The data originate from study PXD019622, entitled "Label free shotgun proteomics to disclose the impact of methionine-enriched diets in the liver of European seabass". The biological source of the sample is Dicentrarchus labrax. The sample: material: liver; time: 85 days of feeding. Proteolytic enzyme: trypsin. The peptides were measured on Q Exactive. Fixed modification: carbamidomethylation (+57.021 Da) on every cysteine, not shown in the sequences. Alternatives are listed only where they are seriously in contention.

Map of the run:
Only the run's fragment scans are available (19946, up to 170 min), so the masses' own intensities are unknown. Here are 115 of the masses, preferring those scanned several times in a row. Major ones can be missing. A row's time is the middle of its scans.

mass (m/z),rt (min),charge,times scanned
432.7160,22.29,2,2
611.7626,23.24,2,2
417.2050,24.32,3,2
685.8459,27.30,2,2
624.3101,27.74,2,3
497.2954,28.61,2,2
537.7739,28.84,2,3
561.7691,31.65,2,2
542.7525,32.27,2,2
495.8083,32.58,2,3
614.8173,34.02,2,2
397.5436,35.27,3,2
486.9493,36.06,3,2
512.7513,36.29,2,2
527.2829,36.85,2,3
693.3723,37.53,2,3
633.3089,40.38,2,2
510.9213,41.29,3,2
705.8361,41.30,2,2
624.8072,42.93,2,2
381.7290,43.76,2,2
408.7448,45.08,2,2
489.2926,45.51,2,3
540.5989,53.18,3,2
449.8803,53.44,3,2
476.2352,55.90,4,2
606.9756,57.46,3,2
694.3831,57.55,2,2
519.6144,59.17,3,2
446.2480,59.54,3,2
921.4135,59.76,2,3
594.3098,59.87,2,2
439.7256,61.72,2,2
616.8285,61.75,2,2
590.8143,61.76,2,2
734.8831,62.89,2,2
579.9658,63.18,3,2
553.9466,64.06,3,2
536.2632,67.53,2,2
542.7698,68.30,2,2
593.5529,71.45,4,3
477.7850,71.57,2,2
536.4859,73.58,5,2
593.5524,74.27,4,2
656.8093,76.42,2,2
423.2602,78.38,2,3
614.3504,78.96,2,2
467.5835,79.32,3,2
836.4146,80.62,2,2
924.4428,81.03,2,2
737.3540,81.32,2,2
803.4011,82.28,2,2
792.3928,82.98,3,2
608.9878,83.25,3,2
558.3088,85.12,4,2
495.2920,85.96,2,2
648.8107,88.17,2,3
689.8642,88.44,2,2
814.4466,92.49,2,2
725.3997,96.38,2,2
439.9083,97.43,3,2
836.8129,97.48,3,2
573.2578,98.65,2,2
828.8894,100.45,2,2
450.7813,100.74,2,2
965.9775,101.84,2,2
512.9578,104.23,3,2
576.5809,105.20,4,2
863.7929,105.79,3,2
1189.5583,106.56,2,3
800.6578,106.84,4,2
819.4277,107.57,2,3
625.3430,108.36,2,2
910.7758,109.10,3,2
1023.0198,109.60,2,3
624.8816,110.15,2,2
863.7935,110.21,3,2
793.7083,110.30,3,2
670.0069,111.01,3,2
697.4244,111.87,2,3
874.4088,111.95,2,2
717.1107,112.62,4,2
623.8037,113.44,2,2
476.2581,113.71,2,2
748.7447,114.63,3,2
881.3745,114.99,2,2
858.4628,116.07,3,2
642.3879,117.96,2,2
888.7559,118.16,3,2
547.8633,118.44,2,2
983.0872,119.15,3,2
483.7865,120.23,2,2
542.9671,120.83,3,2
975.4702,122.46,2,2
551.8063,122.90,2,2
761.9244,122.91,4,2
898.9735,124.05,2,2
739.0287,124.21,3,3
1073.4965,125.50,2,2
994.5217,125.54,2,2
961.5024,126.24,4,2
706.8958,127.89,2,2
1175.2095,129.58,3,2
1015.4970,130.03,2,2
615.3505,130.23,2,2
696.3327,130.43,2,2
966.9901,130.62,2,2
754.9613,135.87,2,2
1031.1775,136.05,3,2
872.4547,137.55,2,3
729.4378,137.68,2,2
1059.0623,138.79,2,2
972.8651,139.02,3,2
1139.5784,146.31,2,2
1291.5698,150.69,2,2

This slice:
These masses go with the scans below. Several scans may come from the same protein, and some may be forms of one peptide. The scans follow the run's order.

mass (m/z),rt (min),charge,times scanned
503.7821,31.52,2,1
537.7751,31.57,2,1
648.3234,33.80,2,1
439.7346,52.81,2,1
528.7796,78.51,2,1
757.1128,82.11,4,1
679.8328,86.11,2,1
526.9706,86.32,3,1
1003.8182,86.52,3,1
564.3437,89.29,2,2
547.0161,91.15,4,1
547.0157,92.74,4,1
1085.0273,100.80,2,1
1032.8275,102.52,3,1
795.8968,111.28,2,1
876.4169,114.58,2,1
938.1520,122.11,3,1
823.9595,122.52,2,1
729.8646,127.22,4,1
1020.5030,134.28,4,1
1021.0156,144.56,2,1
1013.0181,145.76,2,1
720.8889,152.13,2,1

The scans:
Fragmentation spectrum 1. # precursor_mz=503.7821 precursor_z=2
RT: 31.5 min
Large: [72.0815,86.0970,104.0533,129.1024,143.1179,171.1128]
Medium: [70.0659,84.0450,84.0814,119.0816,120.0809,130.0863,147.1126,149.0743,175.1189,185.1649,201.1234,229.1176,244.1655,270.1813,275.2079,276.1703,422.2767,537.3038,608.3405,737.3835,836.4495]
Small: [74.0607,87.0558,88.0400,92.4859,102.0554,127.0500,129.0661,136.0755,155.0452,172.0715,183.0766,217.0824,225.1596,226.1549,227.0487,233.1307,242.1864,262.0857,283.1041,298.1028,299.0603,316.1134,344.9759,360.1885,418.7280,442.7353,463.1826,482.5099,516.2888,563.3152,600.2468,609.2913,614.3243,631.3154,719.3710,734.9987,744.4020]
Fragment matches:
72.0815  imm V
84.0450  imm E-18
84.0814  imm K-17
86.0970  imm L/I
88.0400  imm D
102.0554  imm E
120.0809  imm F
129.1024  y1-18
130.0863  y1-17
143.1179  a2
147.1126  y1
171.1128  b2
201.1234  internal-VE-28
229.1176  internal-VE
242.1864  a3
270.1813  b3
275.2079  y2
276.1703  internal-FK
298.1028  internal-EAD-18
316.1134  internal-EAD
360.1885  y6-18(2+)
418.7280  y7(2+)
422.2767  y3
463.1826  internal-EADF
537.3038  y4
608.3405  y5
719.3710  y6-18
737.3835  y6
836.4495  y7
Sequences that fit:
1) GLVEADFKK	confident
Protein: Serine hydroxymethyltransferase (A0A8P4GJ62)

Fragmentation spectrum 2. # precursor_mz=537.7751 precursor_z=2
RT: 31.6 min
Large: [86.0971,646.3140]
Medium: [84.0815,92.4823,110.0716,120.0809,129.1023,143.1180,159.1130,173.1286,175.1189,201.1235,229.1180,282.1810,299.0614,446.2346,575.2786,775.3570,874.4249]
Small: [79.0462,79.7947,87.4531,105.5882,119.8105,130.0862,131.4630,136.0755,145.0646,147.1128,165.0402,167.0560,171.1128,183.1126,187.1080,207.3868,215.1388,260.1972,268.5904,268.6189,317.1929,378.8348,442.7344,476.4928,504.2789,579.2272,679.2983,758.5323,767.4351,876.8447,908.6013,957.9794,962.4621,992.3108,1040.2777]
Fragment matches:
86.0971  imm L/I
159.1130  internal-SV-28
173.1286  a2
175.1189  y1
183.1126  b2-18
187.1080  internal-SV
201.1235  b2
229.1180  internal-VE
282.1810  b3-18
317.1929  y3
446.2346  y4
575.2786  y5
646.3140  y6
775.3570  y7
874.4249  y8
Sequences that fit:
1) LSVEAEEAAR	confident
Protein: Plectin (A0A8C4ESC3)

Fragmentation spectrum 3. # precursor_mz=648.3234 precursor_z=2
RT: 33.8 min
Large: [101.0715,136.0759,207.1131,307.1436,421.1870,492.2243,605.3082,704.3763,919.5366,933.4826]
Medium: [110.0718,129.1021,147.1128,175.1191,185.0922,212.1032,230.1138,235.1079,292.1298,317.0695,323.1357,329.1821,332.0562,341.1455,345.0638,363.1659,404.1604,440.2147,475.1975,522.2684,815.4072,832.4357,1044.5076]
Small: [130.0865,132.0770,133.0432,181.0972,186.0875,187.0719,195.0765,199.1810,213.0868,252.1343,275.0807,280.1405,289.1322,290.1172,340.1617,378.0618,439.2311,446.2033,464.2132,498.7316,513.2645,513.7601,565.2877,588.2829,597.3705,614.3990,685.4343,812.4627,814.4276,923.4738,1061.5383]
Fragment matches:
101.0715  imm Q
129.1021  y1-18
130.0865  y1-17
133.0432  imm C(cam)
136.0759  imm Y
147.1128  y1
186.0875  internal-AN
207.1131  a2
212.1032  internal-QT-18
230.1138  internal-QT
235.1079  b2
275.0807  internal-NC
289.1322  y2-18
290.1172  y2-17
292.1298  internal-YQ
307.1436  y2
329.1821  internal-TQV
363.1659  b3
404.1604  y3-17
421.1870  y3
446.2033  b4-18
464.2132  b4
475.1975  y4-17
492.2243  y4
522.2684  y9-18(2+)
588.2829  y5-17
605.3082  y5
704.3763  y6
815.4072  y7-17
832.4357  y7
933.4826  y8
1044.5076  y9-17
1061.5383  y9
Sequences that fit:
1) AYQTQVLANCK	confident
Protein: Serine hydroxymethyltransferase (A0A8P4GJ62)

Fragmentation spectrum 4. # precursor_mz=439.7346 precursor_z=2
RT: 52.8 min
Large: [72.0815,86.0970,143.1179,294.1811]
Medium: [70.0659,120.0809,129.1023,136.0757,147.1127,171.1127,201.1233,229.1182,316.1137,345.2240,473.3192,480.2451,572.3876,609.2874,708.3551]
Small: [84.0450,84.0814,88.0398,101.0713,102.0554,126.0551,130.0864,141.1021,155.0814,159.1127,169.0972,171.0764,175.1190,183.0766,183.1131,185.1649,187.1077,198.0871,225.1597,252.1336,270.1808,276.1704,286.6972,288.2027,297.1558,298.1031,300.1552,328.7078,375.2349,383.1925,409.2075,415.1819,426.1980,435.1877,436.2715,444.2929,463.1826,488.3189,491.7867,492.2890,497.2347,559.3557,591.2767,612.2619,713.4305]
Relative to scan 1, the neutral mass is about 128.10 Da lighter. Recurring here: scan 1's b2, b3 and y1. Moved by the same mass: that scan's y3 to 294.1811 (y2 here), y4 to 409.2075 (y3 here), y5 to 480.2451 (y4 here), y6 to 609.2874 (y5 here), y7 to 708.3551 (y6 here).
Fragment matches:
72.0815  imm V
84.0450  imm E-18
84.0814  imm K-17
86.0970  imm L/I
88.0398  imm D
102.0554  imm E
120.0809  imm F
129.1023  y1-18
130.0864  y1-17
143.1179  a2
147.1127  y1
171.1127  b2
201.1233  internal-VE-28
229.1182  internal-VE
270.1808  b3
276.1704  y2-18
294.1811  y2
298.1031  internal-EAD-18
300.1552  internal-VEA
316.1137  internal-EAD
409.2075  y3
415.1819  internal-VEAD
463.1826  internal-EADF
480.2451  y4
591.2767  y5-18
609.2874  y5
708.3551  y6
Sequences that fit:
1) GLVEADFK	confident
Protein: Serine hydroxymethyltransferase (A0A8P4GJ62)
Apparently also in the isolation window: YGPALSIR/2 at m/z 438.75, with y1 175.1190, y2 288.2027, y3 375.2349, y4 488.3189, y5 559.3557, y7 713.4305

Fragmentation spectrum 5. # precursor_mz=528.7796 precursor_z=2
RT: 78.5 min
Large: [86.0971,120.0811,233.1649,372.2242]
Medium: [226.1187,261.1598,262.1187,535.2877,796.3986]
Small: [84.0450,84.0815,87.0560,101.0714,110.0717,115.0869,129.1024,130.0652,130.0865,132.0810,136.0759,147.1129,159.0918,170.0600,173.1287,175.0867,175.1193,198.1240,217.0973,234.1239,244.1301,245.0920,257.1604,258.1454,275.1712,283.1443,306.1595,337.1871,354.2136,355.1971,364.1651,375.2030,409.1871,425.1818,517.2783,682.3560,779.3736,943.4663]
Fragment matches:
84.0450  imm Q-17
84.0815  imm K-17
86.0971  imm L/I
87.0560  imm N
101.0714  imm Q
120.0811  imm F
129.1024  y1-18
130.0865  y1-17
136.0759  imm Y
147.1129  y1
198.1240  internal-PQ-28
226.1187  internal-PQ
233.1649  a2
234.1239  internal-FN-28
257.1604  y2-18
258.1454  y2-17
261.1598  b2
262.1187  internal-FN
275.1712  y2
354.2136  y3-18
355.1971  y3-17
372.2242  y3
375.2030  b3
409.1871  internal-FNF
425.1818  internal-NFY
517.2783  y4-18
535.2877  y4
682.3560  y5
779.3736  y6-17
796.3986  y6
943.4663  y7
Sequences that fit:
1) IFNFYPQK	confident
Protein: Dihydropyrimidinase (A0A8C4F8V0)

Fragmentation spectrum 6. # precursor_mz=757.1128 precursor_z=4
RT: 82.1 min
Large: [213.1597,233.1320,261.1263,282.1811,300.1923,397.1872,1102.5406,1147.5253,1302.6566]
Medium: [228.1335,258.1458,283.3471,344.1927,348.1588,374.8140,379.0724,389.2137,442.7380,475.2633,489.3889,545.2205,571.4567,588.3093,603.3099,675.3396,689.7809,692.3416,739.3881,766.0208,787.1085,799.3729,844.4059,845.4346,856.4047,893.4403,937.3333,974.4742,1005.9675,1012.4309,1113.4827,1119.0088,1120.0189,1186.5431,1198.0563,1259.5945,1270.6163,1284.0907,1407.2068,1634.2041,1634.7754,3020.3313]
Fragment matches:
233.1320  a2
258.1458  internal-SLG
261.1263  b2
348.1588  b3
475.2633  y4
675.3396  y6
844.4059  y14(2+)
893.4403  y24(3+)
1005.9675  y17(2+)
1119.0088  y19(2+)
1147.5253  y20(2+)
1198.0563  y21(2+)
Sequences that fit:
1) M[Oxidation]LSLGITGPEGHELCRPEEVEAEATQR	fairly confident
Protein: Dihydropyrimidinase (A0A8C4F8V0)

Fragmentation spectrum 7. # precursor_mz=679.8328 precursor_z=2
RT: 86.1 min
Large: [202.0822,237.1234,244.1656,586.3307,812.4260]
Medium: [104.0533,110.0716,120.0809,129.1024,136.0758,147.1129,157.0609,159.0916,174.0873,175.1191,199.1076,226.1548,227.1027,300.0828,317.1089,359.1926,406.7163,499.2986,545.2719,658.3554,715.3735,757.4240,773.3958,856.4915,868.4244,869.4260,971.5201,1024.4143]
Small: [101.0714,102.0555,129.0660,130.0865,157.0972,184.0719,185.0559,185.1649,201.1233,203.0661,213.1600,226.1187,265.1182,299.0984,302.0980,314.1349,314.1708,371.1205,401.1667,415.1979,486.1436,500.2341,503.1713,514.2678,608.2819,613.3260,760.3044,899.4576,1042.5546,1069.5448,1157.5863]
Fragment matches:
129.1024  y1-18
130.0865  y1-17
147.1129  y1
159.0916  imm W
174.0873  a2
184.0719  b2-18
185.0559  b2-17
202.0822  b2
226.1548  y2-18
244.1656  y2
299.0984  b3-18
300.0828  b3-17
302.0980  internal-DAD
314.1708  internal-DVV
317.1089  b3
359.1926  y3
371.1205  b4-17
401.1667  internal-DADV
415.1979  internal-LWD
486.1436  b5-17
503.1713  b5
514.2678  internal-VLWD
545.2719  y4
658.3554  y5
757.4240  y6
856.4915  y7
971.5201  y8
1042.5546  y9
1157.5863  y10
Sequences that fit:
1) NSDADVVLWDPK	confident
Protein: Dihydropyrimidinase (A0A8C4F8V0)
Apparently also in the isolation window: TYFSHWSDLSPESPQVR/3 at m/z 679.32, with y1 175.1191, b2 265.1182, y4 499.2986, y5 586.3307, y6 715.3735, y7 812.4260, y8 899.4576, b8 1024.4143

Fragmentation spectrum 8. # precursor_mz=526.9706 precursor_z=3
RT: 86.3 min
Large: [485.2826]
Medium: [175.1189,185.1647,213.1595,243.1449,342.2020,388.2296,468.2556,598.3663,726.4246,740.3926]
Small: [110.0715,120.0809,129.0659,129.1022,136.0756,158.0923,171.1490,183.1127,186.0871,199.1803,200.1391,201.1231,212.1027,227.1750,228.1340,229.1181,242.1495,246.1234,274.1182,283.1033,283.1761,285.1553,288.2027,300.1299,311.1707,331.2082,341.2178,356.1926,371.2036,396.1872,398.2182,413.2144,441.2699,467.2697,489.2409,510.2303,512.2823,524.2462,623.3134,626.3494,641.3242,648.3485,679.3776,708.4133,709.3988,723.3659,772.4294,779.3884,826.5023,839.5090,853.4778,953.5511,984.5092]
Fragment matches:
158.0923  y1-17
175.1189  y1
185.1647  a2
186.0871  internal-GQ
200.1391  internal-NL-28
201.1231  internal-VE-28
212.1027  internal-PGG
213.1595  b2
228.1340  internal-NL
229.1181  internal-VE
242.1495  internal-LQ
243.1449  y5(2+)
285.1553  internal-VGQ
300.1299  internal-GQN
311.1707  internal-PGGV
331.2082  y3
342.2020  b3
356.1926  internal-QNL
371.2036  y4-17
388.2296  y4
413.2144  internal-GQNL
441.2699  b4
468.2556  y5-17
485.2826  y5
598.3663  y6
626.3494  b6
709.3988  y7-17
723.3659  b7-17
726.4246  y7
740.3926  b7
839.5090  y8
853.4778  b8
953.5511  y9
Sequences that fit:
1) IVEVGQNLQIPGGVR	confident
Protein: Dihydropyrimidinase (A0A8C4F8V0)

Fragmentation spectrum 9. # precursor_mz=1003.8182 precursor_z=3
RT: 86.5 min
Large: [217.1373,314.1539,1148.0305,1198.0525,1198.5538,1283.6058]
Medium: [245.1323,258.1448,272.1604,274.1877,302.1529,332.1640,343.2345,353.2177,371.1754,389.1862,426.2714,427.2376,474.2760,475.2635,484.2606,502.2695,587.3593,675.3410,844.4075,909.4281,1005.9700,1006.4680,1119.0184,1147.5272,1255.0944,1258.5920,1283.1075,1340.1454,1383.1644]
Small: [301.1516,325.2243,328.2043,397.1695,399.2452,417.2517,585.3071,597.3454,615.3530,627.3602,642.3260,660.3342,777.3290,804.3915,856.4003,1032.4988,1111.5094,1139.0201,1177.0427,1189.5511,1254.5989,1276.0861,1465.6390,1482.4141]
Relative to scan 6, the neutral mass is about 15.99 Da lighter. The peaks in common include that scan's y4, y6, y14(2+), y17(2+), y19(2+), y20(2+) and y21(2+). Moved by the same mass: scan 6's b2 to 245.1323, b3 to 332.1640.
Fragment matches:
217.1373  a2
245.1323  b2
258.1448  internal-SLG
272.1604  internal-GIT
301.1516  internal-ATQ
314.1539  b3-18
332.1640  b3
427.2376  b4-18
474.2760  a5
475.2635  y4
484.2606  b5-18
502.2695  b5
587.3593  a6
597.3454  b6-18
615.3530  b6
675.3410  y6
804.3915  y7
844.4075  y14(2+)
1005.9700  y17(2+)
1006.4680  y17(2+) M+1
1032.4988  y9
1119.0184  y19(2+)
1139.0201  y20-17(2+)
1147.5272  y20(2+)
1148.0305  y20(2+) M+1
1198.0525  y21(2+)
1198.5538  y21(2+) M+1
1254.5989  y22(2+)
1255.0944  y22(2+) M+1
1258.5920  y11
1283.1075  y23(2+)
1283.6058  y23(2+) M+1
1383.1644  y25(2+)
Sequences that fit:
1) MLSLGITGPEGHELCRPEEVEAEATQR	confident
Protein: Dihydropyrimidinase (A0A8C4F8V0)

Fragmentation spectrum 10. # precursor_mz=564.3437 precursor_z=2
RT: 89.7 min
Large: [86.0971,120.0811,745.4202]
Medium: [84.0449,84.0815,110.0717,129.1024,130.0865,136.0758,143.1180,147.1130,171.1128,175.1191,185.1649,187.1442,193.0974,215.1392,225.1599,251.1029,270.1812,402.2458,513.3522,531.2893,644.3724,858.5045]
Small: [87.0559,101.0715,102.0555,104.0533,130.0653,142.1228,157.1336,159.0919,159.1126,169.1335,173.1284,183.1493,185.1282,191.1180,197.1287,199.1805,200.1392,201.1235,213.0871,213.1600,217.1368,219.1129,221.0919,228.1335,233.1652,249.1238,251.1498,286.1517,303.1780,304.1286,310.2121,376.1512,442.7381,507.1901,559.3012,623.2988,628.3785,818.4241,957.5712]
Fragment matches:
84.0449  imm E-18
86.0971  imm L/I
101.0715  imm Q
102.0555  imm E
143.1180  a2
171.1128  b2
175.1191  y1
185.1649  internal-IV-28
187.1442  internal-LT-28
197.1287  internal-LT-18
200.1392  internal-VQ-28
213.1600  internal-IV
215.1392  internal-LT
228.1335  internal-VQ
270.1812  b3
286.1517  y2-17
303.1780  y2
402.2458  y3
531.2893  y4
644.3724  y5
745.4202  y6
858.5045  y7
957.5712  y8
Sequences that fit:
1) GIVLTLEVQR	confident
Protein: Serine hydroxymethyltransferase (A0A8P4GJ62)

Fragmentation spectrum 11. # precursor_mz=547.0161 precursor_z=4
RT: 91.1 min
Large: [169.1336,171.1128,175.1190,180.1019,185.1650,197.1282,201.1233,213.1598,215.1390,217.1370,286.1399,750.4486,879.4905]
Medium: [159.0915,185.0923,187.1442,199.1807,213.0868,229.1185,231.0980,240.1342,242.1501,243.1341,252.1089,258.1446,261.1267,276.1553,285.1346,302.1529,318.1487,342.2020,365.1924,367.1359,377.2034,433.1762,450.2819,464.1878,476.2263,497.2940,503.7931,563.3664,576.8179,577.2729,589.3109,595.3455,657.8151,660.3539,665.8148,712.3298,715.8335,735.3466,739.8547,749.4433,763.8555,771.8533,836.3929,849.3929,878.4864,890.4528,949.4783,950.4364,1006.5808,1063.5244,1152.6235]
Fragment matches:
180.1019  y3-18(2+)
197.1282  b2-64
258.1446  y2-18
261.1267  b2
276.1553  y2
318.1487  b3
377.2034  y3
595.3455  b6-64
657.8151  y12(2+)
712.3298  y6
763.8555  y14(2+)
849.3929  y7
950.4364  y8
1063.5244  y9
Sequences that fit:
1) IM[Oxidation]GLDLPDGGHLTHGFMTEK	confident
Protein: Serine hydroxymethyltransferase (A0A8P4GJ62)
Apparently also in the isolation window: VLEWIFKR/2 at m/z 545.82, with y1 175.1190, b2 213.1598, b3 342.2020, y3 450.2819, y4 563.3664, y5 749.4433, y6 878.4864

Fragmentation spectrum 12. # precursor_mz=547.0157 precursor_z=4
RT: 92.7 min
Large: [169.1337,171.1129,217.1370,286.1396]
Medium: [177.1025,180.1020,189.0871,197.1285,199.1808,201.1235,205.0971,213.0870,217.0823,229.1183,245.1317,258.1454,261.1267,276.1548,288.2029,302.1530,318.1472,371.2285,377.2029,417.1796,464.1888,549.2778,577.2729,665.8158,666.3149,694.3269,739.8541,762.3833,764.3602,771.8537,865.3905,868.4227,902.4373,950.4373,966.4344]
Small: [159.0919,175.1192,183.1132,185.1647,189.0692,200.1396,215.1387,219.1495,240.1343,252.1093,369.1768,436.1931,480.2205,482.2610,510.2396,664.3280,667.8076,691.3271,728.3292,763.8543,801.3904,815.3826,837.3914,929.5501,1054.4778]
Fragment matches:
180.1020  y3-18(2+)
217.1370  a2
245.1317  b2
252.1093  internal-GGH
258.1454  y2-18
276.1548  y2
286.1396  internal-GLD
302.1530  b3
377.2029  y3
417.1796  internal-MGLD
464.1888  internal-PDGGH
577.2729  internal-PDGGHL
664.3280  y6-64
665.8158  y12(2+)
666.3149  y12(2+) M+1
691.3271  y19(3+)
728.3292  y6
739.8541  y14-64(2+)
771.8537  y14(2+)
801.3904  y7-64
865.3905  y7
902.4373  y8-64
966.4344  y8
Sequences that fit:
1) IMGLDLPDGGHLTHGFM[Oxidation]TEK	confident
Protein: Serine hydroxymethyltransferase (A0A8P4GJ62)

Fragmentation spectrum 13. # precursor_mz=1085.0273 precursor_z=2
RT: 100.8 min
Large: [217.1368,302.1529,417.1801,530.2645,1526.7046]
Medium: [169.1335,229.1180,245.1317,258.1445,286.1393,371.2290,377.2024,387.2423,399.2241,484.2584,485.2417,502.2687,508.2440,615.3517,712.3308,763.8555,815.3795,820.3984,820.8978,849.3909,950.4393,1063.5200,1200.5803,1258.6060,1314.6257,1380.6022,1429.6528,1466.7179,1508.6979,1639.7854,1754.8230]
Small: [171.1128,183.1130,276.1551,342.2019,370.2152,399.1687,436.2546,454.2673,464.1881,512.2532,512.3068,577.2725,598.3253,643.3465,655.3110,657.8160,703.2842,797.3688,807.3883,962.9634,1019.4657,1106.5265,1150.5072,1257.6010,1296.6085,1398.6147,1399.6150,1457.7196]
Compared with scan 12, the neutral mass is about 15.99 Da lighter. Shared peaks include that scan's b2, b3, y2 and y3. Moved by the same mass, divided by the ion's charge: that scan's y6 to 712.3308, y7 to 849.3909, y8 to 950.4393, y12(2+) to 657.8160, y14(2+) to 763.8555.
Fragment matches:
171.1128  internal-GL
217.1368  a2
229.1180  internal-LD
245.1317  b2
258.1445  y2-18
276.1551  y2
286.1393  internal-GLD
302.1529  b3
342.2019  internal-LDL
377.2024  y3
399.2241  internal-GLDL
417.1801  internal-MGLD
464.1881  internal-PDGGH
502.2687  a5
508.2440  y4
512.2532  b5-18
530.2645  b5
577.2725  internal-PDGGHL
615.3517  a6
643.3465  b6
655.3110  y5
657.8160  y12(2+)
712.3308  y6
763.8555  y14(2+)
820.3984  y15(2+)
820.8978  y15(2+) M+1
849.3909  y7
950.4393  y8
962.9634  y18(2+)
1063.5200  y9
1106.5265  b11
1200.5803  y10
1257.6010  y11
1258.6060  y11 M+1
1296.6085  y12-18
1314.6257  y12
1429.6528  y13
1457.7196  b14
1508.6979  y14-18
1526.7046  y14
1639.7854  y15
1754.8230  y16
Sequences that fit:
1) IMGLDLPDGGHLTHGFMTEK	confident
Protein: Serine hydroxymethyltransferase (A0A8P4GJ62)

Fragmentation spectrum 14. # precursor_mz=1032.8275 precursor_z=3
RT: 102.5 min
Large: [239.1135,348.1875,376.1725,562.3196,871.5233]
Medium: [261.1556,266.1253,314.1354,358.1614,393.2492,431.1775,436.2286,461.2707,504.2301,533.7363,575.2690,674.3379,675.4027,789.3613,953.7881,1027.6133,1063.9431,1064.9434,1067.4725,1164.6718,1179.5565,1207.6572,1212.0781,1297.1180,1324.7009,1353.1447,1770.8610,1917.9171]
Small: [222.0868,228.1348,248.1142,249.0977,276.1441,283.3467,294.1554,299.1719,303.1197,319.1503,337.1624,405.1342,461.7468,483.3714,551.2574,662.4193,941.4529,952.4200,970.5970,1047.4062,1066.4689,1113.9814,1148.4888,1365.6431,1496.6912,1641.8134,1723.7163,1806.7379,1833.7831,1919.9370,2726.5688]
Fragment matches:
228.1348  internal-NI
239.1135  b2
261.1556  y3
266.1253  internal-HQ
294.1554  internal-HGV
299.1719  internal-QAV
337.1624  internal-HQA
348.1875  y4
358.1614  b3-18
376.1725  b3
436.2286  internal-HQAV
461.2707  y5
504.2301  b4
533.7363  b9(2+)
562.3196  y6
575.2690  b5
674.3379  b6
675.4027  y7
789.3613  b7
871.5233  y9
952.4200  b8
970.5970  y10
1027.6133  y11
1063.9431  b18(2+)
1066.4689  b9
1067.4725  b9 M+1
1164.6718  y12
1179.5565  b10
1212.0781  y22(2+)
1297.1180  y24(2+)
1324.7009  y13
1641.8134  y16
1770.8610  y17
1917.9171  y18
Sequences that fit:
1) THHQAVDYNIFEGMECHGVPVITISGGK	confident
Protein: Dihydropyrimidinase (A0A8C4F8V0)

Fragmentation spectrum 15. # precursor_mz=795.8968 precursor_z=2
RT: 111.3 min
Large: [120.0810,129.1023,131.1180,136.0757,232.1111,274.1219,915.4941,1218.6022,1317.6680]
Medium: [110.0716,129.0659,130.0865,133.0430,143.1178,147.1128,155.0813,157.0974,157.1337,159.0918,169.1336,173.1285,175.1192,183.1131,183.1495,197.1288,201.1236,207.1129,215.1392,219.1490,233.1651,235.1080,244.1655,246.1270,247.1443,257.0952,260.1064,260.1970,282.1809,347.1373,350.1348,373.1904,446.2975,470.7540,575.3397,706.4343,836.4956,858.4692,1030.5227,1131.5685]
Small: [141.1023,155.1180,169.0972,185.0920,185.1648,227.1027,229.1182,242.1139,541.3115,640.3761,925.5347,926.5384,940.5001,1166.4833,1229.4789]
Fragment matches:
129.1023  y1-18
130.0865  y1-17
133.0430  imm C(cam)
147.1128  y1
159.0918  imm W
246.1270  a2
260.1970  y2
274.1219  b2
347.1373  internal-CVS
373.1904  b3
446.2975  y4
575.3397  y5
858.4692  y7
915.4941  y8
1030.5227  y9
1131.5685  y10
1218.6022  y11
1317.6680  y12
Sequences that fit:
1) ICVSTDGPWESVLK	confident
Protein: 5-phosphohydroxy-L-lysine phospho-lyase (phykpl, A0A8C4FDV3)

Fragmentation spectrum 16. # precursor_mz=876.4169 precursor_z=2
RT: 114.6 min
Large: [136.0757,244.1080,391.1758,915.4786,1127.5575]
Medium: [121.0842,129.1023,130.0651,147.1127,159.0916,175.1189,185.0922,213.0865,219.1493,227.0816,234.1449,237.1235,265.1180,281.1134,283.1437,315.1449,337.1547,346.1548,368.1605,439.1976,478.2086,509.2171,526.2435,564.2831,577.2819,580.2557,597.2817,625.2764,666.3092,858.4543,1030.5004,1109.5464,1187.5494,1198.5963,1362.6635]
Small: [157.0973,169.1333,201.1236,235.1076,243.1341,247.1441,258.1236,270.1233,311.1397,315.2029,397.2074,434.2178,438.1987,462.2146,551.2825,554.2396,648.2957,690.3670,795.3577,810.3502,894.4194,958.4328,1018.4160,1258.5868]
Fragment matches:
129.1023  y1-18
136.0757  imm Y
147.1127  y1
159.0916  imm W
185.0922  internal-PD-28
213.0865  internal-PD
234.1449  y2
235.1076  internal-YA
244.1080  b2
283.1437  internal-FY-28
311.1397  internal-FY
315.2029  y3-18
368.1605  internal-GFY
391.1758  b3
397.2074  internal-PALD
438.1987  internal-PDGPA
439.1976  internal-GFYA
526.2435  a4
551.2825  internal-PDGPAL
554.2396  b4
564.2831  y11(2+)
577.2819  y5
597.2817  a5
625.2764  b5
690.3670  y6
858.4543  y8
915.4786  y9
1030.5004  y10
1109.5464  y11-18
1127.5575  y11
1198.5963  y12
Sequences that fit:
1) WGFYAPDGPALDEVSK	confident
Protein: NAD(P)H oxidoreductase RTN4IP1, mitochondrial (LOC127367858, A0A8C4H5V8)

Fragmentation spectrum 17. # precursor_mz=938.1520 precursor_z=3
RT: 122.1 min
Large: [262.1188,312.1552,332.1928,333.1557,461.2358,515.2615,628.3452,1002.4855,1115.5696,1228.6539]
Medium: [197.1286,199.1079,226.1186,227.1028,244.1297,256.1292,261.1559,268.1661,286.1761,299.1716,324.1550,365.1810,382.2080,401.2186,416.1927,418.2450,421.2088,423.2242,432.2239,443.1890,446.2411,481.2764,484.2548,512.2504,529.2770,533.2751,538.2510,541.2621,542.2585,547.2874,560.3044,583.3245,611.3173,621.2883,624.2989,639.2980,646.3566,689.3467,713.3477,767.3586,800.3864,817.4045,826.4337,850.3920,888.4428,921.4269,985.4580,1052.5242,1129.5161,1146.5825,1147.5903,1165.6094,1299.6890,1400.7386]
Fragment matches:
197.1286  internal-VP
199.1079  internal-PE-28
227.1028  internal-PE
244.1297  y2-17
261.1559  y2
262.1188  b2
268.1661  internal-ALT-18
286.1761  internal-ALT
299.1716  internal-NAL
312.1552  internal-PVD
324.1550  internal-PEP
332.1928  y3
333.1557  b3
418.2450  a4
423.2242  internal-VPEP
443.1890  internal-NAQE
446.2411  b4
461.2358  y4
529.2770  b5-18
538.2510  internal-PEPVD
541.2621  internal-PVDTQ
547.2874  b5
560.3044  y5
628.3452  b6-18
639.2980  internal-PEPVDT
646.3566  b6
689.3467  y6
800.3864  y7-17
817.4045  y7
888.4428  y8
985.4580  y9-17
1002.4855  y9
1115.5696  y10
1228.6539  y11
1299.6890  y12
1400.7386  y13
Sequences that fit:
1) FNALTVPEPVDTQTALINAQEVEANK	confident
Protein: ATP synthase subunit d, mitochondrial (atp5pd, A0A8P4KGJ6)

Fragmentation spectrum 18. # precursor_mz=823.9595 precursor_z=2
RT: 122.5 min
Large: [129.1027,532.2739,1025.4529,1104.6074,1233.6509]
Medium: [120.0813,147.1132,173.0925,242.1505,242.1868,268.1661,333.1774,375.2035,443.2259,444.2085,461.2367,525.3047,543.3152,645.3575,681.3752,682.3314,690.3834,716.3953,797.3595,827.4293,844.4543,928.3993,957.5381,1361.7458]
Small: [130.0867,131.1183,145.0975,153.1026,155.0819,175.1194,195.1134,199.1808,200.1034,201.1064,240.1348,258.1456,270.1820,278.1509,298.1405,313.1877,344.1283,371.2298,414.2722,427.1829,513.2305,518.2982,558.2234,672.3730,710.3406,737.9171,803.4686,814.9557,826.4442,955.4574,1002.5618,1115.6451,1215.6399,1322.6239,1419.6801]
Fragment matches:
120.0813  imm F
129.1027  y1-18
130.0867  y1-17
145.0975  a2
147.1132  y1
155.0819  b2-18
173.0925  b2
200.1034  internal-QA
242.1505  internal-IQ
242.1868  internal-LK
258.1456  y2-18
268.1661  b3-18
313.1877  internal-IQA
333.1774  y3
371.2298  internal-LKE
414.2722  b4
443.2259  y4-18
444.2085  y4-17
461.2367  y4
518.2982  internal-LKEF
525.3047  b5-18
532.2739  y5
543.3152  b5
645.3575  y6
672.3730  b6-18
681.3752  y12(2+)
690.3834  b6
716.3953  y7
737.9171  y13(2+)
803.4686  b7
814.9557  precursor-18(2+)
826.4442  y8-18
827.4293  y8-17
844.4543  y8
957.5381  y9
1002.5618  b9
1104.6074  y10
1115.6451  b10
1215.6399  y11-18
1233.6509  y11
1361.7458  y12
Sequences that fit:
1) ATLKEFIQALAQGEK	confident
Protein: Serine hydroxymethyltransferase (A0A8P4GJ62)

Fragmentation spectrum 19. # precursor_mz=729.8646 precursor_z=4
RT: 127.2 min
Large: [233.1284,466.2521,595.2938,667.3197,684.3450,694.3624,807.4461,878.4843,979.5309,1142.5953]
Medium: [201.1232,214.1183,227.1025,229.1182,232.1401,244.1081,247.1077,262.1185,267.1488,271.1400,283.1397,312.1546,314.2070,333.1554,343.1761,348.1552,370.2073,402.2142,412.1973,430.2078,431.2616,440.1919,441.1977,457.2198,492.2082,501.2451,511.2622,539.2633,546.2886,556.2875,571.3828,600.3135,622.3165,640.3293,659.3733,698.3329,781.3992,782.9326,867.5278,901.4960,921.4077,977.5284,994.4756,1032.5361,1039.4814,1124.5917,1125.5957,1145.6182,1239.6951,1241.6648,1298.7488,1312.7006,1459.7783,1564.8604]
Fragment matches:
201.1232  internal-VE-28
214.1183  internal-VN
227.1025  internal-EP
229.1182  internal-VE
232.1401  y2
244.1081  b2
262.1185  internal-NF
271.1400  internal-GVN
283.1397  internal-PAN
333.1554  internal-ANF
343.1761  b3
348.1552  internal-PYS
370.2073  internal-GVNV
430.2078  internal-PANF
440.1919  b4-17
457.2198  b4
466.2521  y4
492.2082  internal-PYSGS
501.2451  internal-PANFA
539.2633  b5-17
556.2875  b5
595.2938  y5
600.3135  internal-PANFAV
667.3197  b6-17
684.3450  b6
694.3624  y6
781.3992  b7
807.4461  y7
878.4843  y8
979.5309  y9
1124.5917  y10-18
1125.5957  y10-18 M+1
1142.5953  y10
1241.6648  y11
1312.7006  y12
1459.7783  y13
Sequences that fit:
1) WGVNVQPYSGSPANFAVYTAIVEPHGR	confident
Protein: Serine hydroxymethyltransferase (A0A8P4GJ62)

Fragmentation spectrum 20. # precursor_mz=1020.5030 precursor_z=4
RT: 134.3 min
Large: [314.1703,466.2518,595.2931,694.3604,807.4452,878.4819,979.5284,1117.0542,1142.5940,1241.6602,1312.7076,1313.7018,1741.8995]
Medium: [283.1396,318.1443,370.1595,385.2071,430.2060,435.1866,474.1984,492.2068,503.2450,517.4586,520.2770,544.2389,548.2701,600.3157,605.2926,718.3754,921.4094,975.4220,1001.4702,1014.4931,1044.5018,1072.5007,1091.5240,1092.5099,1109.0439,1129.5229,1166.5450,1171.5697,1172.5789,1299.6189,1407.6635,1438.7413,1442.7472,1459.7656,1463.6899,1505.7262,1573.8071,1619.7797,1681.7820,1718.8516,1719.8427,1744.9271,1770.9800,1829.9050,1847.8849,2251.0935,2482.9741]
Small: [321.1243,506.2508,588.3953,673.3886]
Compared with scan 19, the neutral mass is about 1162.55 Da heavier. Shared peaks include scan 19's y6, y7, y8, y9, y10, y11, y12 and y13. Moved by the same mass: that scan's b3 to 1505.7262 (b14 here), b4 to 1619.7797 (b15 here).
Fragment matches:
283.1396  internal-PAN
314.1703  b3
385.2071  b4
430.2060  internal-DKW
466.2518  y4
492.2068  internal-PYSGS
520.2770  a5
548.2701  b5
595.2931  y5
600.3157  internal-PANFAV
605.2926  b6
694.3604  y6
718.3754  b7
807.4452  y7
878.4819  y8
979.5284  y9
1117.0542  y21(2+)
1142.5940  y10
1172.5789  y22-17(2+)
1241.6602  y11
1312.7076  y12
1313.7018  y12 M+1
1442.7472  y13-17
1459.7656  y13
1505.7262  b14
1573.8071  y14
1619.7797  b15
1741.8995  y16
1847.8849  y34(2+)
Sequences that fit:
1) ALEAYGLDSDKWGVNVQPYSGSPANFAVYTAIVEPHGR	confident
Protein: Serine hydroxymethyltransferase (A0A8P4GJ62)

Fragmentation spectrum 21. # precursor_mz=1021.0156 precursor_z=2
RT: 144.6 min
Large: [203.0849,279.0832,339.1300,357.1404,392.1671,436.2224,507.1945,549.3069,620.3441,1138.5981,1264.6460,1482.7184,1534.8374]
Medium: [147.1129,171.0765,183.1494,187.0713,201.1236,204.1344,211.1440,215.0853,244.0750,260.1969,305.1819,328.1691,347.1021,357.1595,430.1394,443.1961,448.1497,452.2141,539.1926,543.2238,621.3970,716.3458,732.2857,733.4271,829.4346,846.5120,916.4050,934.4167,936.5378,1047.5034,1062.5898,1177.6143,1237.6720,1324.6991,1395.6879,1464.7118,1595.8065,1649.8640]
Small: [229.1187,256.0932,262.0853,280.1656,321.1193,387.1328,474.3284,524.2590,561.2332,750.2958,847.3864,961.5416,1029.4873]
Fragment matches:
147.1129  y1
215.0853  b2-64
260.1969  y2
279.0832  b2
328.1691  b3-64
392.1671  b3
443.1961  b4-64
474.3284  y4
507.1945  b4
621.3970  y5
936.5378  y8
1138.5981  y10
1237.6720  y11
1324.6991  y12
1534.8374  y14
1649.8640  y15
Sequences that fit:
1) M[Oxidation]MLDPLSVSDSEVFTIIK	tentative
2) MM[Oxidation]LDPLSVSDSEVFTIIK	tentative
Protein: Serine hydroxymethyltransferase (A0A8P4GJ62)

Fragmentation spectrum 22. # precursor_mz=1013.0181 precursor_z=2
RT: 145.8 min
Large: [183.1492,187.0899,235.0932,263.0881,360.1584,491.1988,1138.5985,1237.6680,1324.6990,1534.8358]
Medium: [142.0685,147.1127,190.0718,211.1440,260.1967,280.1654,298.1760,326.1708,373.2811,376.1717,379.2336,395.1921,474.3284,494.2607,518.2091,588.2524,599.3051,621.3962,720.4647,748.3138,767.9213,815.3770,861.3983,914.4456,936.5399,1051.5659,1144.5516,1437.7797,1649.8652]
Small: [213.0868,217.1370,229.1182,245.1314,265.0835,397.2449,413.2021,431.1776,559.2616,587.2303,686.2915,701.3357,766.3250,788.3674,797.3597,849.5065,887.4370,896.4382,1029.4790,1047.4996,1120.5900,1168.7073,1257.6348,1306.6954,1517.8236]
Fragment matches:
147.1127  y1
183.1492  internal-PL-28
211.1440  internal-PL
213.0868  internal-DP
217.1370  internal-ML-28
229.1182  internal-LD
235.0932  a2
245.1314  internal-ML
260.1967  y2
263.0881  b2
280.1654  internal-PLS-18
298.1760  internal-PLS
326.1708  internal-LDP
360.1584  internal-MLD
373.2811  y3
376.1717  b3
397.2449  internal-PLSV
413.2021  internal-DPLS
431.1776  internal-DSEV
474.3284  y4
491.1988  b4
588.2524  b5
599.3051  internal-PLSVSD
621.3962  y5
701.3357  b6
720.4647  y6
767.9213  y14(2+)
788.3674  b7
849.5065  y7
887.4370  b8
936.5399  y8
1051.5659  y9
1120.5900  y10-18
1138.5985  y10
1237.6680  y11
1306.6954  y12-18
1324.6990  y12
1437.7797  y13
1534.8358  y14
1649.8652  y15
Sequences that fit:
1) MMLDPLSVSDSEVFTIIK	confident
Protein: Serine hydroxymethyltransferase (A0A8P4GJ62)

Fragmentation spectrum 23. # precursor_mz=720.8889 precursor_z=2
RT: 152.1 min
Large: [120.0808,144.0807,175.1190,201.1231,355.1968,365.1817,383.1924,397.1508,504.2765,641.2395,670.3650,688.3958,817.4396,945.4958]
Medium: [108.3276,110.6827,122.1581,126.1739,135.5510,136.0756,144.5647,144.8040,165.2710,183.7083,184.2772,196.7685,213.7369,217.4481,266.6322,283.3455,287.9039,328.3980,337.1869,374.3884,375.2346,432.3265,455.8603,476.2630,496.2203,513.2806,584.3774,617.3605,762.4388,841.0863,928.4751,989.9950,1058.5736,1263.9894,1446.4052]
Fragment matches:
175.1190  y1
355.1968  a4
365.1817  b4-18
375.2346  y3
383.1924  b4
504.2765  y4
617.3605  y5
688.3958  y6
817.4396  y7
928.4751  y8-17
945.4958  y8
1058.5736  y9
Sequences that fit:
1) [Gln->pyro-Glu]-QASLLQEALESLR	confident
Protein: RING finger protein unkempt homolog (UNK, E6ZGH9)

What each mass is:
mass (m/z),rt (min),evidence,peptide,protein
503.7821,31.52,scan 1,GLVEADFKK,Serine hydroxymethyltransferase (A0A8P4GJ62)
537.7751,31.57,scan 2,LSVEAEEAAR,Plectin (A0A8C4ESC3)
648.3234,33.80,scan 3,AYQTQVLANCK,Serine hydroxymethyltransferase (A0A8P4GJ62)
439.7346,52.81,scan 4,GLVEADFK,Serine hydroxymethyltransferase (A0A8P4GJ62)
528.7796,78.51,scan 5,IFNFYPQK,Dihydropyrimidinase (A0A8C4F8V0)
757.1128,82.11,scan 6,M[Oxidation]LSLGITGPEGHELCRPEEVEAEATQR,Dihydropyrimidinase (A0A8C4F8V0)
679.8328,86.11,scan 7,NSDADVVLWDPK,Dihydropyrimidinase (A0A8C4F8V0)
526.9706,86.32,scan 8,IVEVGQNLQIPGGVR,Dihydropyrimidinase (A0A8C4F8V0)
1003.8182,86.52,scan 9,MLSLGITGPEGHELCRPEEVEAEATQR,Dihydropyrimidinase (A0A8C4F8V0)
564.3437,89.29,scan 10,GIVLTLEVQR,Serine hydroxymethyltransferase (A0A8P4GJ62)
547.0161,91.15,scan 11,IM[Oxidation]GLDLPDGGHLTHGFMTEK,Serine hydroxymethyltransferase (A0A8P4GJ62)
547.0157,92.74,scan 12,IMGLDLPDGGHLTHGFM[Oxidation]TEK,Serine hydroxymethyltransferase (A0A8P4GJ62)
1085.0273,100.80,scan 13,IMGLDLPDGGHLTHGFMTEK,Serine hydroxymethyltransferase (A0A8P4GJ62)
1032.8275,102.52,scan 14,THHQAVDYNIFEGMECHGVPVITISGGK,Dihydropyrimidinase (A0A8C4F8V0)
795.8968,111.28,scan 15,ICVSTDGPWESVLK,phykpl
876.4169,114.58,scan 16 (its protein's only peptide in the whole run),WGFYAPDGPALDEVSK,"NAD(P)H oxidoreductase RTN4IP1, mitochondrial (A0A8C4H5V8) (rests on one peptide)"
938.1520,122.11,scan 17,FNALTVPEPVDTQTALINAQEVEANK,atp5pd
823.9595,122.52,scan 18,ATLKEFIQALAQGEK,Serine hydroxymethyltransferase (A0A8P4GJ62)
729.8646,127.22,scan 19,WGVNVQPYSGSPANFAVYTAIVEPHGR,Serine hydroxymethyltransferase (A0A8P4GJ62)
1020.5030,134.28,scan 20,ALEAYGLDSDKWGVNVQPYSGSPANFAVYTAIVEPHGR,Serine hydroxymethyltransferase (A0A8P4GJ62)
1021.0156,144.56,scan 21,M[Oxidation]MLDPLSVSDSEVFTIIK (site uncertain),Serine hydroxymethyltransferase (A0A8P4GJ62)
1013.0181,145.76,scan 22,MMLDPLSVSDSEVFTIIK,Serine hydroxymethyltransferase (A0A8P4GJ62)
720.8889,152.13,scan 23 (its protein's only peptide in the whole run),[Gln->pyro-Glu]-QASLLQEALESLR,UNK (rests on one peptide)

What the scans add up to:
- Scans 1, 3, 4, 10, 11, 12, 13, 18, 19, 20, 21 and 22: 9 peptides of Serine hydroxymethyltransferase (A0A8P4GJ62). These scans cover residues 23-40, 102-159, 327-337, 413-421, 429-438 and 444-458 of its 485 residues.
- Scans 5, 6, 7, 8, 9 and 14: 5 peptides of Dihydropyrimidinase (A0A8C4F8V0). These scans cover residues 32-46, 202-228, 381-388, 394-405 and 414-441 of its 528 residues.